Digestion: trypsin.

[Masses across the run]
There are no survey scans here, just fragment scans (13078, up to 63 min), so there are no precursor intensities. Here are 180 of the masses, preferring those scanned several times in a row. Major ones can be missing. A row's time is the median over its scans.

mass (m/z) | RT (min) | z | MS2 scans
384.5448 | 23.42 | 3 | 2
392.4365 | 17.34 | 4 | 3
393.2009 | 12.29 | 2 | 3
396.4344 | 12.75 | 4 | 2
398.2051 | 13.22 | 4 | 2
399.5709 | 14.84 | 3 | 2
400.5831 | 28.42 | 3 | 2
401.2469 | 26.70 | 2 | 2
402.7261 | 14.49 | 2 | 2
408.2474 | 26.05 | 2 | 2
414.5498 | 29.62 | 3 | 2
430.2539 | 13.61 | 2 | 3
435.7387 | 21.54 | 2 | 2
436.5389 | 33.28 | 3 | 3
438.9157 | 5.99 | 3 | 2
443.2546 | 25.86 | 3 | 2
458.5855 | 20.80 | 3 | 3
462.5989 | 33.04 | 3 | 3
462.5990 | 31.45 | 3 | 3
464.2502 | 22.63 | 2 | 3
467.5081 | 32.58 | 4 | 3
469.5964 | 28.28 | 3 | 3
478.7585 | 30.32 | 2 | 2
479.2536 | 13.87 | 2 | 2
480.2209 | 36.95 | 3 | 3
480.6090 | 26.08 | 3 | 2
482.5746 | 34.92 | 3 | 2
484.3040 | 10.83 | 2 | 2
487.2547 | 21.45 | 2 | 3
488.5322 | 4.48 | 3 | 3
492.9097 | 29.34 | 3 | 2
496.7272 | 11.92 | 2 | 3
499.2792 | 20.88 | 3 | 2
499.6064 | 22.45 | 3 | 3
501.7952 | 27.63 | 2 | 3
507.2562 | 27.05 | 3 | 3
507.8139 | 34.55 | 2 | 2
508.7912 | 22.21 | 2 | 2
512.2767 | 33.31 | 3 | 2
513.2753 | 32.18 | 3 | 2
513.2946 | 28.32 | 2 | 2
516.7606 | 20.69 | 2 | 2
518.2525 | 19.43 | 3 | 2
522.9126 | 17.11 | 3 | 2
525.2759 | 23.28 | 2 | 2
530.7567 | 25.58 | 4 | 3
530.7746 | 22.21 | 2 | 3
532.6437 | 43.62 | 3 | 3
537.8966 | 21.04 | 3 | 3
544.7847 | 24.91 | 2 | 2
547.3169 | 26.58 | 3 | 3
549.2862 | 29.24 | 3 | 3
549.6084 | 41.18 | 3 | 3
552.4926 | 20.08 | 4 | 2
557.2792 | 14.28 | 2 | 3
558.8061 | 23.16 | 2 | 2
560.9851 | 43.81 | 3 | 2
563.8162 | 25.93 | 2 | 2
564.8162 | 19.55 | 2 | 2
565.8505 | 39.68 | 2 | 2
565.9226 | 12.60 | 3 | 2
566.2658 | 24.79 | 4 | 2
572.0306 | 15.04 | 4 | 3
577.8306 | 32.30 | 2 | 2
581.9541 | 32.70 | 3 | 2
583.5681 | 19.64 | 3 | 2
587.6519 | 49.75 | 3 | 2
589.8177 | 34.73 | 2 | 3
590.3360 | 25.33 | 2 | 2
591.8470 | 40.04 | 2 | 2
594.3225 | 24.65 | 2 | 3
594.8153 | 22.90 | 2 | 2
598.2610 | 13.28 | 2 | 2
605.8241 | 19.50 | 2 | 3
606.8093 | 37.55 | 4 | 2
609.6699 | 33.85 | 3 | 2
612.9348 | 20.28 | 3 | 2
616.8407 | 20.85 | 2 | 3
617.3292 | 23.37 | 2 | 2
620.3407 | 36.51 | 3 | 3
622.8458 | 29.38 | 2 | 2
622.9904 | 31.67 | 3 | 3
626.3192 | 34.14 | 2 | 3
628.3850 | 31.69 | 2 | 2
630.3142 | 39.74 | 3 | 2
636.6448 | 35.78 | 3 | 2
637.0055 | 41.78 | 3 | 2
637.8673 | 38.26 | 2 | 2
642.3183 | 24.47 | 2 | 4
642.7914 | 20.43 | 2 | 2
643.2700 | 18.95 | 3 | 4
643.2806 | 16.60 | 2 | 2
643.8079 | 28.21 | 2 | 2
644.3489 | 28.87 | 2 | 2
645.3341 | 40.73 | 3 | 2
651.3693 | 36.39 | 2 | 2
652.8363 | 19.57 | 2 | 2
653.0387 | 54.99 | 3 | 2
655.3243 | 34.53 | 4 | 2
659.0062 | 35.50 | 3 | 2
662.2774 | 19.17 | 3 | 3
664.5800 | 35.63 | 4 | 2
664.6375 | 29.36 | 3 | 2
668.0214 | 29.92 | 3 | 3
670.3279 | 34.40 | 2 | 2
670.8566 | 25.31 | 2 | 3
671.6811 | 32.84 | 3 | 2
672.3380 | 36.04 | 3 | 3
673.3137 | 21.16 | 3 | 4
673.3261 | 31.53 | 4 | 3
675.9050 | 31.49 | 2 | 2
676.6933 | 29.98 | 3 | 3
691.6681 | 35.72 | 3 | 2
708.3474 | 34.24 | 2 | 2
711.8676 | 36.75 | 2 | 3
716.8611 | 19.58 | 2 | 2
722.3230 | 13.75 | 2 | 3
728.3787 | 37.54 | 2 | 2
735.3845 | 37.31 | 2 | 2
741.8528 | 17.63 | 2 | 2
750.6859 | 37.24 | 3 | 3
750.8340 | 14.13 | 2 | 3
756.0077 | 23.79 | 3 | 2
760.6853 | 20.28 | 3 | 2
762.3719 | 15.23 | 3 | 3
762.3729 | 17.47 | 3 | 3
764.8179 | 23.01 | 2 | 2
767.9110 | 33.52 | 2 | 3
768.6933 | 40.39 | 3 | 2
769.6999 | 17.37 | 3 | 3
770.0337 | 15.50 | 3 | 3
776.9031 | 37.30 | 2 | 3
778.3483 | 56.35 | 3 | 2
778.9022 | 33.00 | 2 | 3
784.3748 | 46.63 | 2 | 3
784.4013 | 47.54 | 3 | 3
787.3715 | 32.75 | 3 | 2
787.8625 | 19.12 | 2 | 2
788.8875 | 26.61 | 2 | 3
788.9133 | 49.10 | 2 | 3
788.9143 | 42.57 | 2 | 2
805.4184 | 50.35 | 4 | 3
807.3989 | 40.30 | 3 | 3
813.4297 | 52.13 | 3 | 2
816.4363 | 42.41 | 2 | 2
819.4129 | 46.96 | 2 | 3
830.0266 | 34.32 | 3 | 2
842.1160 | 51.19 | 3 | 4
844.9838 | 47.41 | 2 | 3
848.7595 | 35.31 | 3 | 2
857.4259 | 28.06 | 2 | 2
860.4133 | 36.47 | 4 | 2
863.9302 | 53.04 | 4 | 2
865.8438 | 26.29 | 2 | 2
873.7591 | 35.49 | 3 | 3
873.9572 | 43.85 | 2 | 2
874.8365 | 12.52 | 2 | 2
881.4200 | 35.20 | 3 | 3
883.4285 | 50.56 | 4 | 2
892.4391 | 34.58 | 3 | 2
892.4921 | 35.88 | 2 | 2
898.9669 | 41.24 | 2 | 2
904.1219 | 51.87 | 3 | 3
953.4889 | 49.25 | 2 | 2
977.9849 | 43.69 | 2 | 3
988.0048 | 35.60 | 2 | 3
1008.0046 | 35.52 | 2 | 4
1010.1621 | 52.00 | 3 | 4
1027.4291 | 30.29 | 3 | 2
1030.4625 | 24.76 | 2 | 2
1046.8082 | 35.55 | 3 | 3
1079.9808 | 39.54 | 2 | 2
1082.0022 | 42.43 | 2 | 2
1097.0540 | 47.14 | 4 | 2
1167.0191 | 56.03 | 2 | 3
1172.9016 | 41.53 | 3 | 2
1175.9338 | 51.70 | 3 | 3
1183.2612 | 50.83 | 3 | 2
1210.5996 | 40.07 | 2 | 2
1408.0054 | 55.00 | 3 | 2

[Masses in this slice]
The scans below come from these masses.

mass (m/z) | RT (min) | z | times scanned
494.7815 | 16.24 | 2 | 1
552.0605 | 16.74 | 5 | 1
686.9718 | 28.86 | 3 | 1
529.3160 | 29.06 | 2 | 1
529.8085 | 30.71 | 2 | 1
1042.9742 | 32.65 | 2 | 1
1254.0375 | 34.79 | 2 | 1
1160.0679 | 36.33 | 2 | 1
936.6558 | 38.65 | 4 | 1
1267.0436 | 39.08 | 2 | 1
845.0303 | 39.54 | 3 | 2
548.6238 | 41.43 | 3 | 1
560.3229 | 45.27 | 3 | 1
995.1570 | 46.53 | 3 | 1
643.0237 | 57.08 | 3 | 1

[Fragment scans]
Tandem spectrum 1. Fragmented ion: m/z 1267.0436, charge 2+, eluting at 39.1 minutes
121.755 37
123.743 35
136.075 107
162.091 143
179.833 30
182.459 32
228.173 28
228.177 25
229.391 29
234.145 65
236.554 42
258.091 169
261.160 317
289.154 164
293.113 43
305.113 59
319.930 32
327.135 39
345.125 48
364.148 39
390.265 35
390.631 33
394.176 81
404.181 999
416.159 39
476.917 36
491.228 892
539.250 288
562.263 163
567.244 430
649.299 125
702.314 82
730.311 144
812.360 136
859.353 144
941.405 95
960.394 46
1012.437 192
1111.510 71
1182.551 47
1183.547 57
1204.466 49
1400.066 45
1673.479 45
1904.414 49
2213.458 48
First choice: [Delta:H(2)C(2)]-VYDYYETDEFAVAEYSAPC[Carbamidomethyl]SK
Probability: 90%
Matched peaks:
m/z 136.08: immonium Y
m/z 234.15: y2
m/z 258.09: PC[Carbamidomethyl] internal
m/z 261.16: a2
m/z 289.15: b2
m/z 293.11: YE internal
m/z 327.14: YY internal
m/z 345.13: PC[Carbamidomethyl]S internal
m/z 364.15: AEY internal
m/z 394.18: y3
m/z 404.18: b3
m/z 416.16: SAPC[Carbamidomethyl] internal
m/z 491.23: y4
m/z 539.25: a4
m/z 562.26: y5
m/z 567.24: b4
m/z 649.30: y6
m/z 702.31: a5
m/z 730.31: b5
m/z 812.36: y7
m/z 859.35: b6
m/z 941.41: y8
m/z 960.39: b7
m/z 1012.44: y9
m/z 1111.51: y10
m/z 1182.55: y11
m/z 1183.55: y11 isotope
m/z 1204.47: b9

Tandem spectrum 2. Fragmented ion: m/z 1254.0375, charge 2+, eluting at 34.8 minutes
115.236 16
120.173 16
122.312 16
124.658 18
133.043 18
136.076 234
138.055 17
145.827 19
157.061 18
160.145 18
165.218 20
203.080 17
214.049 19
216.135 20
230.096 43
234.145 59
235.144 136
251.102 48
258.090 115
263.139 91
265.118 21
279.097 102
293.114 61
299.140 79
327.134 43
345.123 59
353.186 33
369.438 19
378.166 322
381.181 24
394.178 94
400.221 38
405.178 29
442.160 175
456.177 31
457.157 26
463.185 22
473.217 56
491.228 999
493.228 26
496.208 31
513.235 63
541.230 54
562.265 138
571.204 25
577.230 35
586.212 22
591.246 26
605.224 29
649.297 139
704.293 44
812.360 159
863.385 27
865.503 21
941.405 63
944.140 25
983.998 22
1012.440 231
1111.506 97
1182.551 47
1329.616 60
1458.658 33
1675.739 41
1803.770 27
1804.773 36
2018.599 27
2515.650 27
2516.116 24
Relative to scan 1, this peptide measures about 26.01 Da lighter. The peaks in common include that scan's y4, y5, y6, y7, y8, y9, y10 and y11. Moved by the same mass: scan 1's b2 to 263.14, b3 to 378.17, b4 to 541.23, b5 to 704.29.
First choice: VYDYYETDEFAVAEYSAPC[Carbamidomethyl]SK
Probability: 99%
Matched peaks:
m/z 133.04: immonium C(cam)
m/z 136.08: immonium Y
m/z 216.14: y2-H2O
m/z 230.10: PC[Carbamidomethyl]-CO internal
m/z 234.15: y2
m/z 235.14: a2
m/z 251.10: YS internal
m/z 258.09: PC[Carbamidomethyl] internal
m/z 263.14: b2
m/z 265.12: YE-CO internal
m/z 279.10: YD internal
m/z 293.11: YE internal
m/z 299.14: YY-CO internal
m/z 327.13: YY internal
m/z 345.12: PC[Carbamidomethyl]S internal
m/z 378.17: b3
m/z 394.18: y3
m/z 442.16: YDY internal
m/z 456.18: YYE internal
m/z 463.19: DEFA internal
m/z 473.22: y4-H2O
m/z 491.23: y4
m/z 513.24: a4
m/z 541.23: b4
m/z 562.27: y5
m/z 571.20: DYYE internal
m/z 605.22: YDYY internal
m/z 649.30: y6
m/z 704.29: b5
m/z 812.36: y7
m/z 941.41: y8
m/z 1012.44: y9
m/z 1111.51: y10
m/z 1182.55: y11
m/z 1329.62: y12
m/z 1458.66: y13
m/z 1803.77: y16
m/z 1804.77: y16 isotope

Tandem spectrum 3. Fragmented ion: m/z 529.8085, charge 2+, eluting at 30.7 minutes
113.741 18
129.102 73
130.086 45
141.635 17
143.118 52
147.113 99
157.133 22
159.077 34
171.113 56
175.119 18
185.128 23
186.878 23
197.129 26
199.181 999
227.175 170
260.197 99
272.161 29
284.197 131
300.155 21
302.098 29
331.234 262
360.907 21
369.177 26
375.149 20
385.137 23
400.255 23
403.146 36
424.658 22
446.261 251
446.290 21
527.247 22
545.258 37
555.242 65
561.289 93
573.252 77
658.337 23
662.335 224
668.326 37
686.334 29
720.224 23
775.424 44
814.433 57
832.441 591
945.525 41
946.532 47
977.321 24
First choice: LIGLTDN[Deamidated]ALK
Probability: 99%
Matched peaks:
m/z 129.10: y1-H2O
m/z 130.09: y1-NH3
m/z 143.12: IG-CO internal
m/z 147.11: y1
m/z 157.13: AL-CO internal
m/z 171.11: IG internal
m/z 185.13: AL internal
m/z 199.18: a2
m/z 227.18: b2
m/z 260.20: y2
m/z 272.16: GLT internal
m/z 284.20: b3
m/z 300.16: N[Deamidated]AL internal
m/z 302.10: DN[Deamidated]A internal
m/z 331.23: y3
m/z 403.15: TDN[Deamidated]A internal
m/z 446.26: y4
m/z 561.29: y5
m/z 662.34: y6
m/z 775.42: y7
m/z 814.43: y8-H2O
m/z 832.44: y8
m/z 945.53: y9
m/z 946.53: y9 isotope

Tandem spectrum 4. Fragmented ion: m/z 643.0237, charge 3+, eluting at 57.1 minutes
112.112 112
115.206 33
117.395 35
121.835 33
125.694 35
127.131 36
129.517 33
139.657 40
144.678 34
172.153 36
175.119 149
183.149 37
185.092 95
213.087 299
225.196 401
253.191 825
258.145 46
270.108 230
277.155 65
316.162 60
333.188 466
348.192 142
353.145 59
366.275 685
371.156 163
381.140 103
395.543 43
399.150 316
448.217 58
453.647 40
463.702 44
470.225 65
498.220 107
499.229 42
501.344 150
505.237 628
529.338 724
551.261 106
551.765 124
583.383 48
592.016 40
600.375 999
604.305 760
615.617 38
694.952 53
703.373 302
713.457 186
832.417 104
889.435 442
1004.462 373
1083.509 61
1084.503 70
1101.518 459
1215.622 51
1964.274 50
First choice: none found

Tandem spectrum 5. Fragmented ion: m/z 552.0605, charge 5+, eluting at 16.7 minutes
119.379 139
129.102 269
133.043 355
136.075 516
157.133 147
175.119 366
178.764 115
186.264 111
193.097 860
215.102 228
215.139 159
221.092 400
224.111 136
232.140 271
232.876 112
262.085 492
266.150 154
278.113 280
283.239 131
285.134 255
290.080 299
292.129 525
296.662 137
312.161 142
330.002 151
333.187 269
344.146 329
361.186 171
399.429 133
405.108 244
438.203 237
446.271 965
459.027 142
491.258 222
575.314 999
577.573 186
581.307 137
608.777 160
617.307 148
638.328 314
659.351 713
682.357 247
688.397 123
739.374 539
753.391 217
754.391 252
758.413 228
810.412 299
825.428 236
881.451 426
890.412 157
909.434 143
First choice: C[Carbamidomethyl]EDAESRPAC[Carbamidomethyl]DKDKPPPNIELTGR with an M+1 precursor
Probability: 85%
Alternative assignments: C[Carbamidomethyl]EDAESRPAC[Carbamidomethyl]DKDKPPPN[Deamidated]IELTGR 5%
Matched peaks (best match):
m/z 133.04: a1
m/z 175.12: y1
m/z 232.14: y2
m/z 262.09: a2
m/z 290.08: b2
m/z 333.19: y3
m/z 405.11: b3
m/z 446.27: y4
m/z 575.31: y5
m/z 688.40: y6

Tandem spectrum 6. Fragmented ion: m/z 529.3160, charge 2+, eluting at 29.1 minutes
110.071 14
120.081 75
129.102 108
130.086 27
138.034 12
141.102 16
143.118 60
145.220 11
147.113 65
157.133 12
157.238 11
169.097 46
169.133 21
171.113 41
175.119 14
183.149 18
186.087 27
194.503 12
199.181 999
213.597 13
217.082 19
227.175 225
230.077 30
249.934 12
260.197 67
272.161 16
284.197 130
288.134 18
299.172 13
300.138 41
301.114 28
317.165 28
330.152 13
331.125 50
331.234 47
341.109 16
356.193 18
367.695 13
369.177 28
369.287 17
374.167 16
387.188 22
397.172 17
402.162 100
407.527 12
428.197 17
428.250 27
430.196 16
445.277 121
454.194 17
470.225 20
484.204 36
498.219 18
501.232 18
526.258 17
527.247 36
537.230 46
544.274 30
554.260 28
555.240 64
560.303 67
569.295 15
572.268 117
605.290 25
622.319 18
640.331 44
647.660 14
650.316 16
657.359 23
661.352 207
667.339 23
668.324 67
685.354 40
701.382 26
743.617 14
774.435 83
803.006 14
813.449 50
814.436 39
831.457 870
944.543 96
Against scan 3, the neutral mass is about 0.98 Da lighter. The peaks in common include scan 3's b2, b3, y1, y2 and y3. Moved by the same mass: that scan's y4 to 445.28, y5 to 560.30, y6 to 661.35, y7 to 774.44, y8 to 831.46.
First choice: LIGLTDNALK
Probability: 99%
Matched peaks:
m/z 129.10: y1-H2O
m/z 130.09: y1-NH3
m/z 143.12: IG-CO internal
m/z 147.11: y1
m/z 171.11: IG internal
m/z 186.09: NA internal
m/z 199.18: a2
m/z 217.08: TD internal
m/z 227.18: b2
m/z 230.08: DN internal
m/z 260.20: y2
m/z 272.16: GLT internal
m/z 284.20: b3
m/z 299.17: NAL internal
m/z 301.11: DNA internal
m/z 331.13: TDN internal
m/z 331.23: y3
m/z 387.19: GLTD internal
m/z 402.16: TDNA internal
m/z 428.25: y4-NH3
m/z 445.28: y4
m/z 560.30: y5
m/z 661.35: y6
m/z 774.44: y7
m/z 813.45: y8-H2O
m/z 814.44: y8-NH3
m/z 831.46: y8
m/z 944.54: y9

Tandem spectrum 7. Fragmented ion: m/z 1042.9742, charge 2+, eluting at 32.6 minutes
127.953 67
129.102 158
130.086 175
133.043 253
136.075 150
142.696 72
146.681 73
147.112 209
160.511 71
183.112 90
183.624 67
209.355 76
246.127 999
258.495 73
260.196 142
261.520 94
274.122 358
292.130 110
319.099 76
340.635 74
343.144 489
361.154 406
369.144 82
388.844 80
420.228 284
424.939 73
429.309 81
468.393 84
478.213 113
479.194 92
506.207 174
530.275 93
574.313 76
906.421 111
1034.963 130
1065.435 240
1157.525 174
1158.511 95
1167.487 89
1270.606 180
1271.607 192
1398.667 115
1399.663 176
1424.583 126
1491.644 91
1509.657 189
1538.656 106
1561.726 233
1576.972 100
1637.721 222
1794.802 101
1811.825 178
First choice: C[Carbamidomethyl]LSYYQLDGSNTIQC[Carbamidomethyl]IK with a sodium ion in place of a proton (+21.982 Da) (unlocalised)
Probability: 90%
Matched peaks:
m/z 129.10: y1-H2O
m/z 130.09: y1-NH3
m/z 133.04: a1
m/z 136.08: immonium Y
m/z 147.11: y1
m/z 246.13: a2
m/z 260.20: y2
m/z 274.12: b2
m/z 292.13: YQ internal
m/z 343.14: b3-H2O
m/z 361.15: b3
m/z 420.23: y3
m/z 506.21: b4-H2O
m/z 530.28: y4-H2O
m/z 906.42: y15 2+
m/z 1065.44: b8
m/z 1157.53: y10
m/z 1270.61: y11
m/z 1271.61: y11 isotope
m/z 1398.67: y12
m/z 1399.66: y12 isotope
m/z 1424.58: b12
m/z 1561.73: y13
m/z 1794.80: y15-NH3
m/z 1811.83: y15

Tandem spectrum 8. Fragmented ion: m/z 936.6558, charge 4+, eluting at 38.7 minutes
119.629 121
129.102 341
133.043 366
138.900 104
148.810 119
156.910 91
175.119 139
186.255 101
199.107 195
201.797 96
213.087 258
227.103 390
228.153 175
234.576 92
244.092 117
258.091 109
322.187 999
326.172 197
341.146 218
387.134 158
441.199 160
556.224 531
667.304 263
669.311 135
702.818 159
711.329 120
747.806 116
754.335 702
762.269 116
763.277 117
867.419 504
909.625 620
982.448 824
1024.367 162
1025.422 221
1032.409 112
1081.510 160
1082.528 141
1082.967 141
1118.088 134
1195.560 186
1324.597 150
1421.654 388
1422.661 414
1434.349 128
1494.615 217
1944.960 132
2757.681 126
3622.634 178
First choice: GDAC[Carbamidomethyl]KDDFDQDKVPDIDDIC[Carbamidomethyl]PENVDISETDFR
Probability: 90%
Matched peaks:
m/z 133.04: immonium C(cam)
m/z 175.12: y1
m/z 199.11: PE-CO internal
m/z 213.09: PD internal
m/z 227.10: PE internal
m/z 244.09: b3
m/z 258.09: C[Carbamidomethyl]P internal
m/z 322.19: y2
m/z 326.17: PDI internal
m/z 341.15: PEN internal
m/z 387.13: C[Carbamidomethyl]PE internal
m/z 441.20: PDID internal
m/z 556.22: PDIDD internal
m/z 667.30: y5
m/z 669.31: PDIDDI internal
m/z 702.82: y12-NH3 2+
m/z 711.33: y12 2+
m/z 747.81: b13 2+
m/z 754.34: y6
m/z 762.27: b7
m/z 867.42: y7
m/z 982.45: y8
m/z 1024.37: b9
m/z 1025.42: b18 2+
m/z 1081.51: y9
m/z 1195.56: y10
m/z 1324.60: y11
m/z 1421.65: y12
m/z 1422.66: y12 isotope
m/z 1494.62: b13

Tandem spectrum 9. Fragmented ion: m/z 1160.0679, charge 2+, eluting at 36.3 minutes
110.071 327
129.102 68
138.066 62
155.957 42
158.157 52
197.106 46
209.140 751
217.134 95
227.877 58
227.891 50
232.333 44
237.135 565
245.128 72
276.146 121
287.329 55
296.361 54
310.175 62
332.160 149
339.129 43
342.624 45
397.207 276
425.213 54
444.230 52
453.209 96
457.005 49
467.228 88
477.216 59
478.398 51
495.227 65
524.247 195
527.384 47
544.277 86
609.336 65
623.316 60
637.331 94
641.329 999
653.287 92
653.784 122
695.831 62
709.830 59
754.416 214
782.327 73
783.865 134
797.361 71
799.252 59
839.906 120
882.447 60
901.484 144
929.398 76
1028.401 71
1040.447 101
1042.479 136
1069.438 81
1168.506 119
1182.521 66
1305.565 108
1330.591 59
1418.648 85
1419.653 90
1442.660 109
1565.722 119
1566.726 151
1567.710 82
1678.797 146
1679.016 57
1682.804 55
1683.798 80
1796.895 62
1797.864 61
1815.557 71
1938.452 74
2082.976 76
First choice: HVSEAIC[Carbamidomethyl]NEQHLFLPFSYK
Probability: 99%
Matched peaks:
m/z 110.07: immonium H
m/z 129.10: y1-H2O
m/z 209.14: a2
m/z 217.13: PF-CO internal
m/z 237.14: b2
m/z 245.13: PF internal
m/z 310.18: y2
m/z 332.16: PFS internal
m/z 397.21: y3
m/z 425.21: a4
m/z 453.21: b4
m/z 495.23: PFSY internal
m/z 524.25: b5
m/z 544.28: y4
m/z 609.34: a6
m/z 623.32: y5-H2O
m/z 637.33: b6
m/z 641.33: y5
m/z 653.29: b11 2+
m/z 653.78: b11 2+ isotope
m/z 709.83: b12 2+
m/z 754.42: y6
m/z 797.36: b7
m/z 839.91: b14 2+
m/z 901.48: y7
m/z 1040.45: b9
m/z 1168.51: b10
m/z 1305.57: b11
m/z 1418.65: b12
m/z 1419.65: b12 isotope
m/z 1565.72: b13
m/z 1566.73: b13 isotope
m/z 1678.80: b14
m/z 1682.80: y13
m/z 1683.80: y13 isotope

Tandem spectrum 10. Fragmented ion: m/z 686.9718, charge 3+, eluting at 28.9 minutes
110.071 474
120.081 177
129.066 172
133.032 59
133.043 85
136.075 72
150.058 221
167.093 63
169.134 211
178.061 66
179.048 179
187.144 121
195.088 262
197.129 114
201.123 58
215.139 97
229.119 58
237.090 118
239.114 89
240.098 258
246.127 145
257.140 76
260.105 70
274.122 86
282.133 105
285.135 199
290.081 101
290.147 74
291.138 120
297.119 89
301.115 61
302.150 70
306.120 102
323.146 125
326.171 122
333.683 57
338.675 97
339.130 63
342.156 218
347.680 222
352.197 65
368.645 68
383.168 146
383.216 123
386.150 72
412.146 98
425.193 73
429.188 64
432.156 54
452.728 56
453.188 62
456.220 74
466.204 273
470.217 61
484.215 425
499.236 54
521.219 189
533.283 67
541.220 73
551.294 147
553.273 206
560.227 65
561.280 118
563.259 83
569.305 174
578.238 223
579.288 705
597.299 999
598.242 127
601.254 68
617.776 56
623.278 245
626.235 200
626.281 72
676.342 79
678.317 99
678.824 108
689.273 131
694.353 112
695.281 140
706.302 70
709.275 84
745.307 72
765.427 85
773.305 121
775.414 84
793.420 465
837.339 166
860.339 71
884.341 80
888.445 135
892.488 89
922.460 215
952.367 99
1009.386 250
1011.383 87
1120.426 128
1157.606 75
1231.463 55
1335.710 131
First choice: SGTHTLPVEQGDMQGHFSM
Probability: 99%
Matched peaks:
m/z 110.07: immonium H
m/z 120.08: immonium F
m/z 150.06: y1
m/z 167.09: GH-CO internal
m/z 169.13: PV-CO internal
m/z 187.14: TL-CO internal
m/z 195.09: GH internal
m/z 197.13: PV internal
m/z 201.12: VE-CO internal
m/z 215.14: TL internal
m/z 229.12: VE internal
m/z 237.09: y2
m/z 239.11: TH internal
m/z 257.14: HF-CO internal
m/z 260.11: MQ internal
m/z 285.14: HF internal
m/z 290.15: b6-H2O 2+
m/z 301.12: QGD internal
m/z 323.15: QGH internal
m/z 326.17: PVE internal
m/z 338.68: b7-H2O 2+
m/z 342.16: GHF internal
m/z 347.68: b7 2+
m/z 352.20: HTL internal
m/z 383.17: b4
m/z 429.19: GHFS internal
m/z 432.16: QGDM internal
m/z 452.73: b9-H2O 2+
m/z 456.22: a5
m/z 466.20: b5-H2O
m/z 470.22: QGHF internal
m/z 484.22: b5
m/z 521.22: y4
m/z 560.23: y5-H2O
m/z 569.31: a6
m/z 578.24: y5
m/z 579.29: b6-H2O
m/z 597.30: b6
m/z 626.28: PVEQGD internal
m/z 676.34: b7-H2O
m/z 689.27: y6-NH3
m/z 694.35: b7
m/z 706.30: y6
m/z 765.43: a8
m/z 775.41: b8-H2O
m/z 793.42: b8
m/z 837.34: y7
m/z 922.46: b9
m/z 952.37: y8
m/z 1009.39: y9
m/z 1120.43: y10-NH3

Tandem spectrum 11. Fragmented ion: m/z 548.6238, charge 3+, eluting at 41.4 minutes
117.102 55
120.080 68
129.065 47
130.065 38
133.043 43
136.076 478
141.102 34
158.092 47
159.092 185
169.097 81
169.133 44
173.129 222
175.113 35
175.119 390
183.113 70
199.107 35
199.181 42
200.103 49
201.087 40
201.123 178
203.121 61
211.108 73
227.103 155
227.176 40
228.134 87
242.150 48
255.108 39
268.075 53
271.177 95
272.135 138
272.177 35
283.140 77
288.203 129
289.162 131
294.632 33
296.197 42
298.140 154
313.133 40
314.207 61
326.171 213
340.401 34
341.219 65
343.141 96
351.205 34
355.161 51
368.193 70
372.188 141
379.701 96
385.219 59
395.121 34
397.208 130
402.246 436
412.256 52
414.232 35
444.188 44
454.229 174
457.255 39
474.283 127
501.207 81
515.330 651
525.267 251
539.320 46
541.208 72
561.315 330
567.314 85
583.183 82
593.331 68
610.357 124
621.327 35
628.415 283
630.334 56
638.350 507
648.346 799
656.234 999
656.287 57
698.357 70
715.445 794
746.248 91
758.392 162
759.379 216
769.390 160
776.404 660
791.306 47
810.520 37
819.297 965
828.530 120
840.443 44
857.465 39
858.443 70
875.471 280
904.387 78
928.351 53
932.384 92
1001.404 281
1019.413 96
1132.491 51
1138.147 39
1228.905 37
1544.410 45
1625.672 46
First choice: APEVQLMVQSSWLR
Probability: 99%
Matched peaks:
m/z 141.10: a2
m/z 158.09: y1-NH3
m/z 159.09: immonium W
m/z 169.10: b2
m/z 175.12: y1
m/z 271.18: y2-NH3
m/z 288.20: y2
m/z 298.14: b3
m/z 326.17: PEV internal
m/z 341.22: VQL internal
m/z 379.70: y6-H2O 2+
m/z 397.21: b4
m/z 454.23: PEVQ internal
m/z 457.26: y3-NH3
m/z 474.28: y3
m/z 525.27: b5
m/z 561.32: y4
m/z 567.31: PEVQL internal
m/z 610.36: a6
m/z 621.33: b6-NH3
m/z 630.33: y5-H2O
m/z 638.35: b6
m/z 648.35: y5
m/z 698.36: PEVQLM internal
m/z 758.39: y6-H2O
m/z 759.38: y6-NH3
m/z 769.39: b7
m/z 776.40: y6
m/z 857.47: y7-H2O
m/z 858.44: y7-NH3
m/z 875.47: y7

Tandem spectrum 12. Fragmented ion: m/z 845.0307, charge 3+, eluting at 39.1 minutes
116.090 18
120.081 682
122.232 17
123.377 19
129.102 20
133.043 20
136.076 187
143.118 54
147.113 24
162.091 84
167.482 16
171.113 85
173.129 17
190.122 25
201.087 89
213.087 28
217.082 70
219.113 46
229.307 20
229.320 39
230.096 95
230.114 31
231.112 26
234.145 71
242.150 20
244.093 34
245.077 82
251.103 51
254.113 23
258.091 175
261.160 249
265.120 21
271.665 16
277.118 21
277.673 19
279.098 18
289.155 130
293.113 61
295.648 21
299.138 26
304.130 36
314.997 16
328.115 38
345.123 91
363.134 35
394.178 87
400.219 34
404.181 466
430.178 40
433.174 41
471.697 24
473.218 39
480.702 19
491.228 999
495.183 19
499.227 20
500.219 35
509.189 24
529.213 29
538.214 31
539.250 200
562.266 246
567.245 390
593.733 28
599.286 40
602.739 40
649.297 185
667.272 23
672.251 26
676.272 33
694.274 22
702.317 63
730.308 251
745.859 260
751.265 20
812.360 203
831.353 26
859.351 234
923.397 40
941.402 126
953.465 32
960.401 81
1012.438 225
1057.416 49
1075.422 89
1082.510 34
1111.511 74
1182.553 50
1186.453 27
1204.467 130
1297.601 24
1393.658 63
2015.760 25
The same neutral mass as scan 1, in a different charge state and at about the same time. Recurring here: scan 1's y4, y5, y6, y7, y8, y9, y10 and y11.
First choice: [Delta:H(2)C(2)]-VYDYYETDEFAVAEYSAPC[Carbamidomethyl]SK
Probability: 90%
Matched peaks:
m/z 120.08: immonium F
m/z 129.10: y1-H2O
m/z 133.04: immonium C(cam)
m/z 136.08: immonium Y
m/z 143.12: AV-CO internal
m/z 147.11: y1
m/z 171.11: AV internal
m/z 201.09: AE internal
m/z 217.08: TD internal
m/z 219.11: FA internal
m/z 230.10: PC[Carbamidomethyl]-CO internal
m/z 234.15: y2
m/z 242.15: AVA internal
m/z 245.08: DE internal
m/z 251.10: YS internal
m/z 258.09: PC[Carbamidomethyl] internal
m/z 261.16: a2
m/z 265.12: YE-CO internal
m/z 277.12: EF internal
m/z 279.10: YD internal
m/z 289.16: b2
m/z 293.11: YE internal
m/z 345.12: PC[Carbamidomethyl]S internal
m/z 394.18: y3
m/z 404.18: b3
m/z 473.22: y4-H2O
m/z 491.23: y4
m/z 509.19: YETD internal
m/z 539.25: a4
m/z 562.27: y5
m/z 567.25: b4
m/z 649.30: y6
m/z 702.32: a5
m/z 730.31: b5
m/z 812.36: y7
m/z 831.35: a6
m/z 859.35: b6
m/z 923.40: y8-H2O
m/z 941.40: y8
m/z 960.40: b7
m/z 1012.44: y9
m/z 1057.42: b8-H2O
m/z 1075.42: b8
m/z 1111.51: y10
m/z 1182.55: y11
m/z 1186.45: b9-H2O
m/z 1204.47: b9

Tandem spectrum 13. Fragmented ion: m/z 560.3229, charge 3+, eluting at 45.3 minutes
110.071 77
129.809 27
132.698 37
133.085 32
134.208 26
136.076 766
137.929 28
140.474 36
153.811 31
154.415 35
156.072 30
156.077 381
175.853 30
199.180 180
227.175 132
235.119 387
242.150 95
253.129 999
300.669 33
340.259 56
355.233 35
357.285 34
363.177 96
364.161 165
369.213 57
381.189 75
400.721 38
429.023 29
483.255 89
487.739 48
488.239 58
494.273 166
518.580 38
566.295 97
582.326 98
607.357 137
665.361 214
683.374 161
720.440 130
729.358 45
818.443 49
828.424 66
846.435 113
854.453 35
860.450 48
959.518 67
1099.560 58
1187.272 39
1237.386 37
First choice: VPLSANTYLLLIQPH
Probability: 99%
Matched peaks:
m/z 110.07: immonium H
m/z 136.08: immonium Y
m/z 156.08: y1
m/z 199.18: LL-CO internal
m/z 227.18: LL internal
m/z 235.12: y2-H2O
m/z 242.15: IQ internal
m/z 253.13: y2
m/z 340.26: LLL internal
m/z 355.23: LIQ internal
m/z 363.18: y3-H2O
m/z 364.16: y3-NH3
m/z 369.21: PLSA internal
m/z 381.19: y3
m/z 483.26: PLSAN internal
m/z 494.27: y4
m/z 582.33: b6
m/z 607.36: y5
m/z 665.36: b7-H2O
m/z 683.37: b7
m/z 720.44: y6
m/z 818.44: a8
m/z 828.42: b8-H2O
m/z 846.44: b8
m/z 959.52: b9

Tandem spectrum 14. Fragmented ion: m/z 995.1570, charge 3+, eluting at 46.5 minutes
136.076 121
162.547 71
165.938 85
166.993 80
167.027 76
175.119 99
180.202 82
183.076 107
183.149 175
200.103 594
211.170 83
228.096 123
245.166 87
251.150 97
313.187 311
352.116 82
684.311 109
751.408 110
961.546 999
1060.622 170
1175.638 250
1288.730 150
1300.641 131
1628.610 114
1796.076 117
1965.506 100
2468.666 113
First choice: AQLYIDC[Carbamidomethyl]EKMENAELDVPIQSIFTR
Probability: 90%
Matched peaks:
m/z 136.08: immonium Y
m/z 175.12: y1
m/z 183.08: b2-NH3
m/z 200.10: b2
m/z 313.19: b3
m/z 751.41: y6
m/z 961.55: y8
m/z 1060.62: y9
m/z 1175.64: y10
m/z 1288.73: y11

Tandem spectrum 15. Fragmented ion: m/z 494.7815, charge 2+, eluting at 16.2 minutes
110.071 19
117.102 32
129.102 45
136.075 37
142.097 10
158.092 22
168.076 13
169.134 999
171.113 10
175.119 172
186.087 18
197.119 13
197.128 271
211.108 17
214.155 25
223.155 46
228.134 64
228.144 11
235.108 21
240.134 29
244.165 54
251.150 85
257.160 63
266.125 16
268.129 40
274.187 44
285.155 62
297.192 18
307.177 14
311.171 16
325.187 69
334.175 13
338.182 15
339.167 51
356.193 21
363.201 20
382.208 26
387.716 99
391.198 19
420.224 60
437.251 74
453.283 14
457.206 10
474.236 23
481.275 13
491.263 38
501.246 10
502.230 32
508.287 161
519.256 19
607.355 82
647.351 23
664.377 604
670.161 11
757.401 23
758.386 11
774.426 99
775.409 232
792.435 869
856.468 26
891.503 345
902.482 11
First choice: no peptide assigned

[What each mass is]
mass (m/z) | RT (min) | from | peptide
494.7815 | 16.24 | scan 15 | no label
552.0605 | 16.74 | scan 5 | C[Carbamidomethyl]EDAESRPAC[Carbamidomethyl]DKDKPPPNIELTGR with an M+1 precursor
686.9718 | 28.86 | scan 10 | SGTHTLPVEQGDMQGHFSM
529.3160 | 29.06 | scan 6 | LIGLTDNALK
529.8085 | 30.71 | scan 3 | LIGLTDN[Deamidated]ALK
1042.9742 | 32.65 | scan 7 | C[Carbamidomethyl]LSYYQLDGSNTIQC[Carbamidomethyl]IK with a sodium ion in place of a proton (+21.982 Da); the site is not settled
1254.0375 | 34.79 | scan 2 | VYDYYETDEFAVAEYSAPC[Carbamidomethyl]SK
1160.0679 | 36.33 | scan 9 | HVSEAIC[Carbamidomethyl]NEQHLFLPFSYK
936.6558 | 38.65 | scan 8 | GDAC[Carbamidomethyl]KDDFDQDKVPDIDDIC[Carbamidomethyl]PENVDISETDFR
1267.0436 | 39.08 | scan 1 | [Delta:H(2)C(2)]-VYDYYETDEFAVAEYSAPC[Carbamidomethyl]SK
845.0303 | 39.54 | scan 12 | [Delta:H(2)C(2)]-VYDYYETDEFAVAEYSAPC[Carbamidomethyl]SK
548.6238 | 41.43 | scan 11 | APEVQLMVQSSWLR
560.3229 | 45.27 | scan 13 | VPLSANTYLLLIQPH
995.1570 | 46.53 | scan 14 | AQLYIDC[Carbamidomethyl]EKMENAELDVPIQSIFTR
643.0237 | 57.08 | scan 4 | no label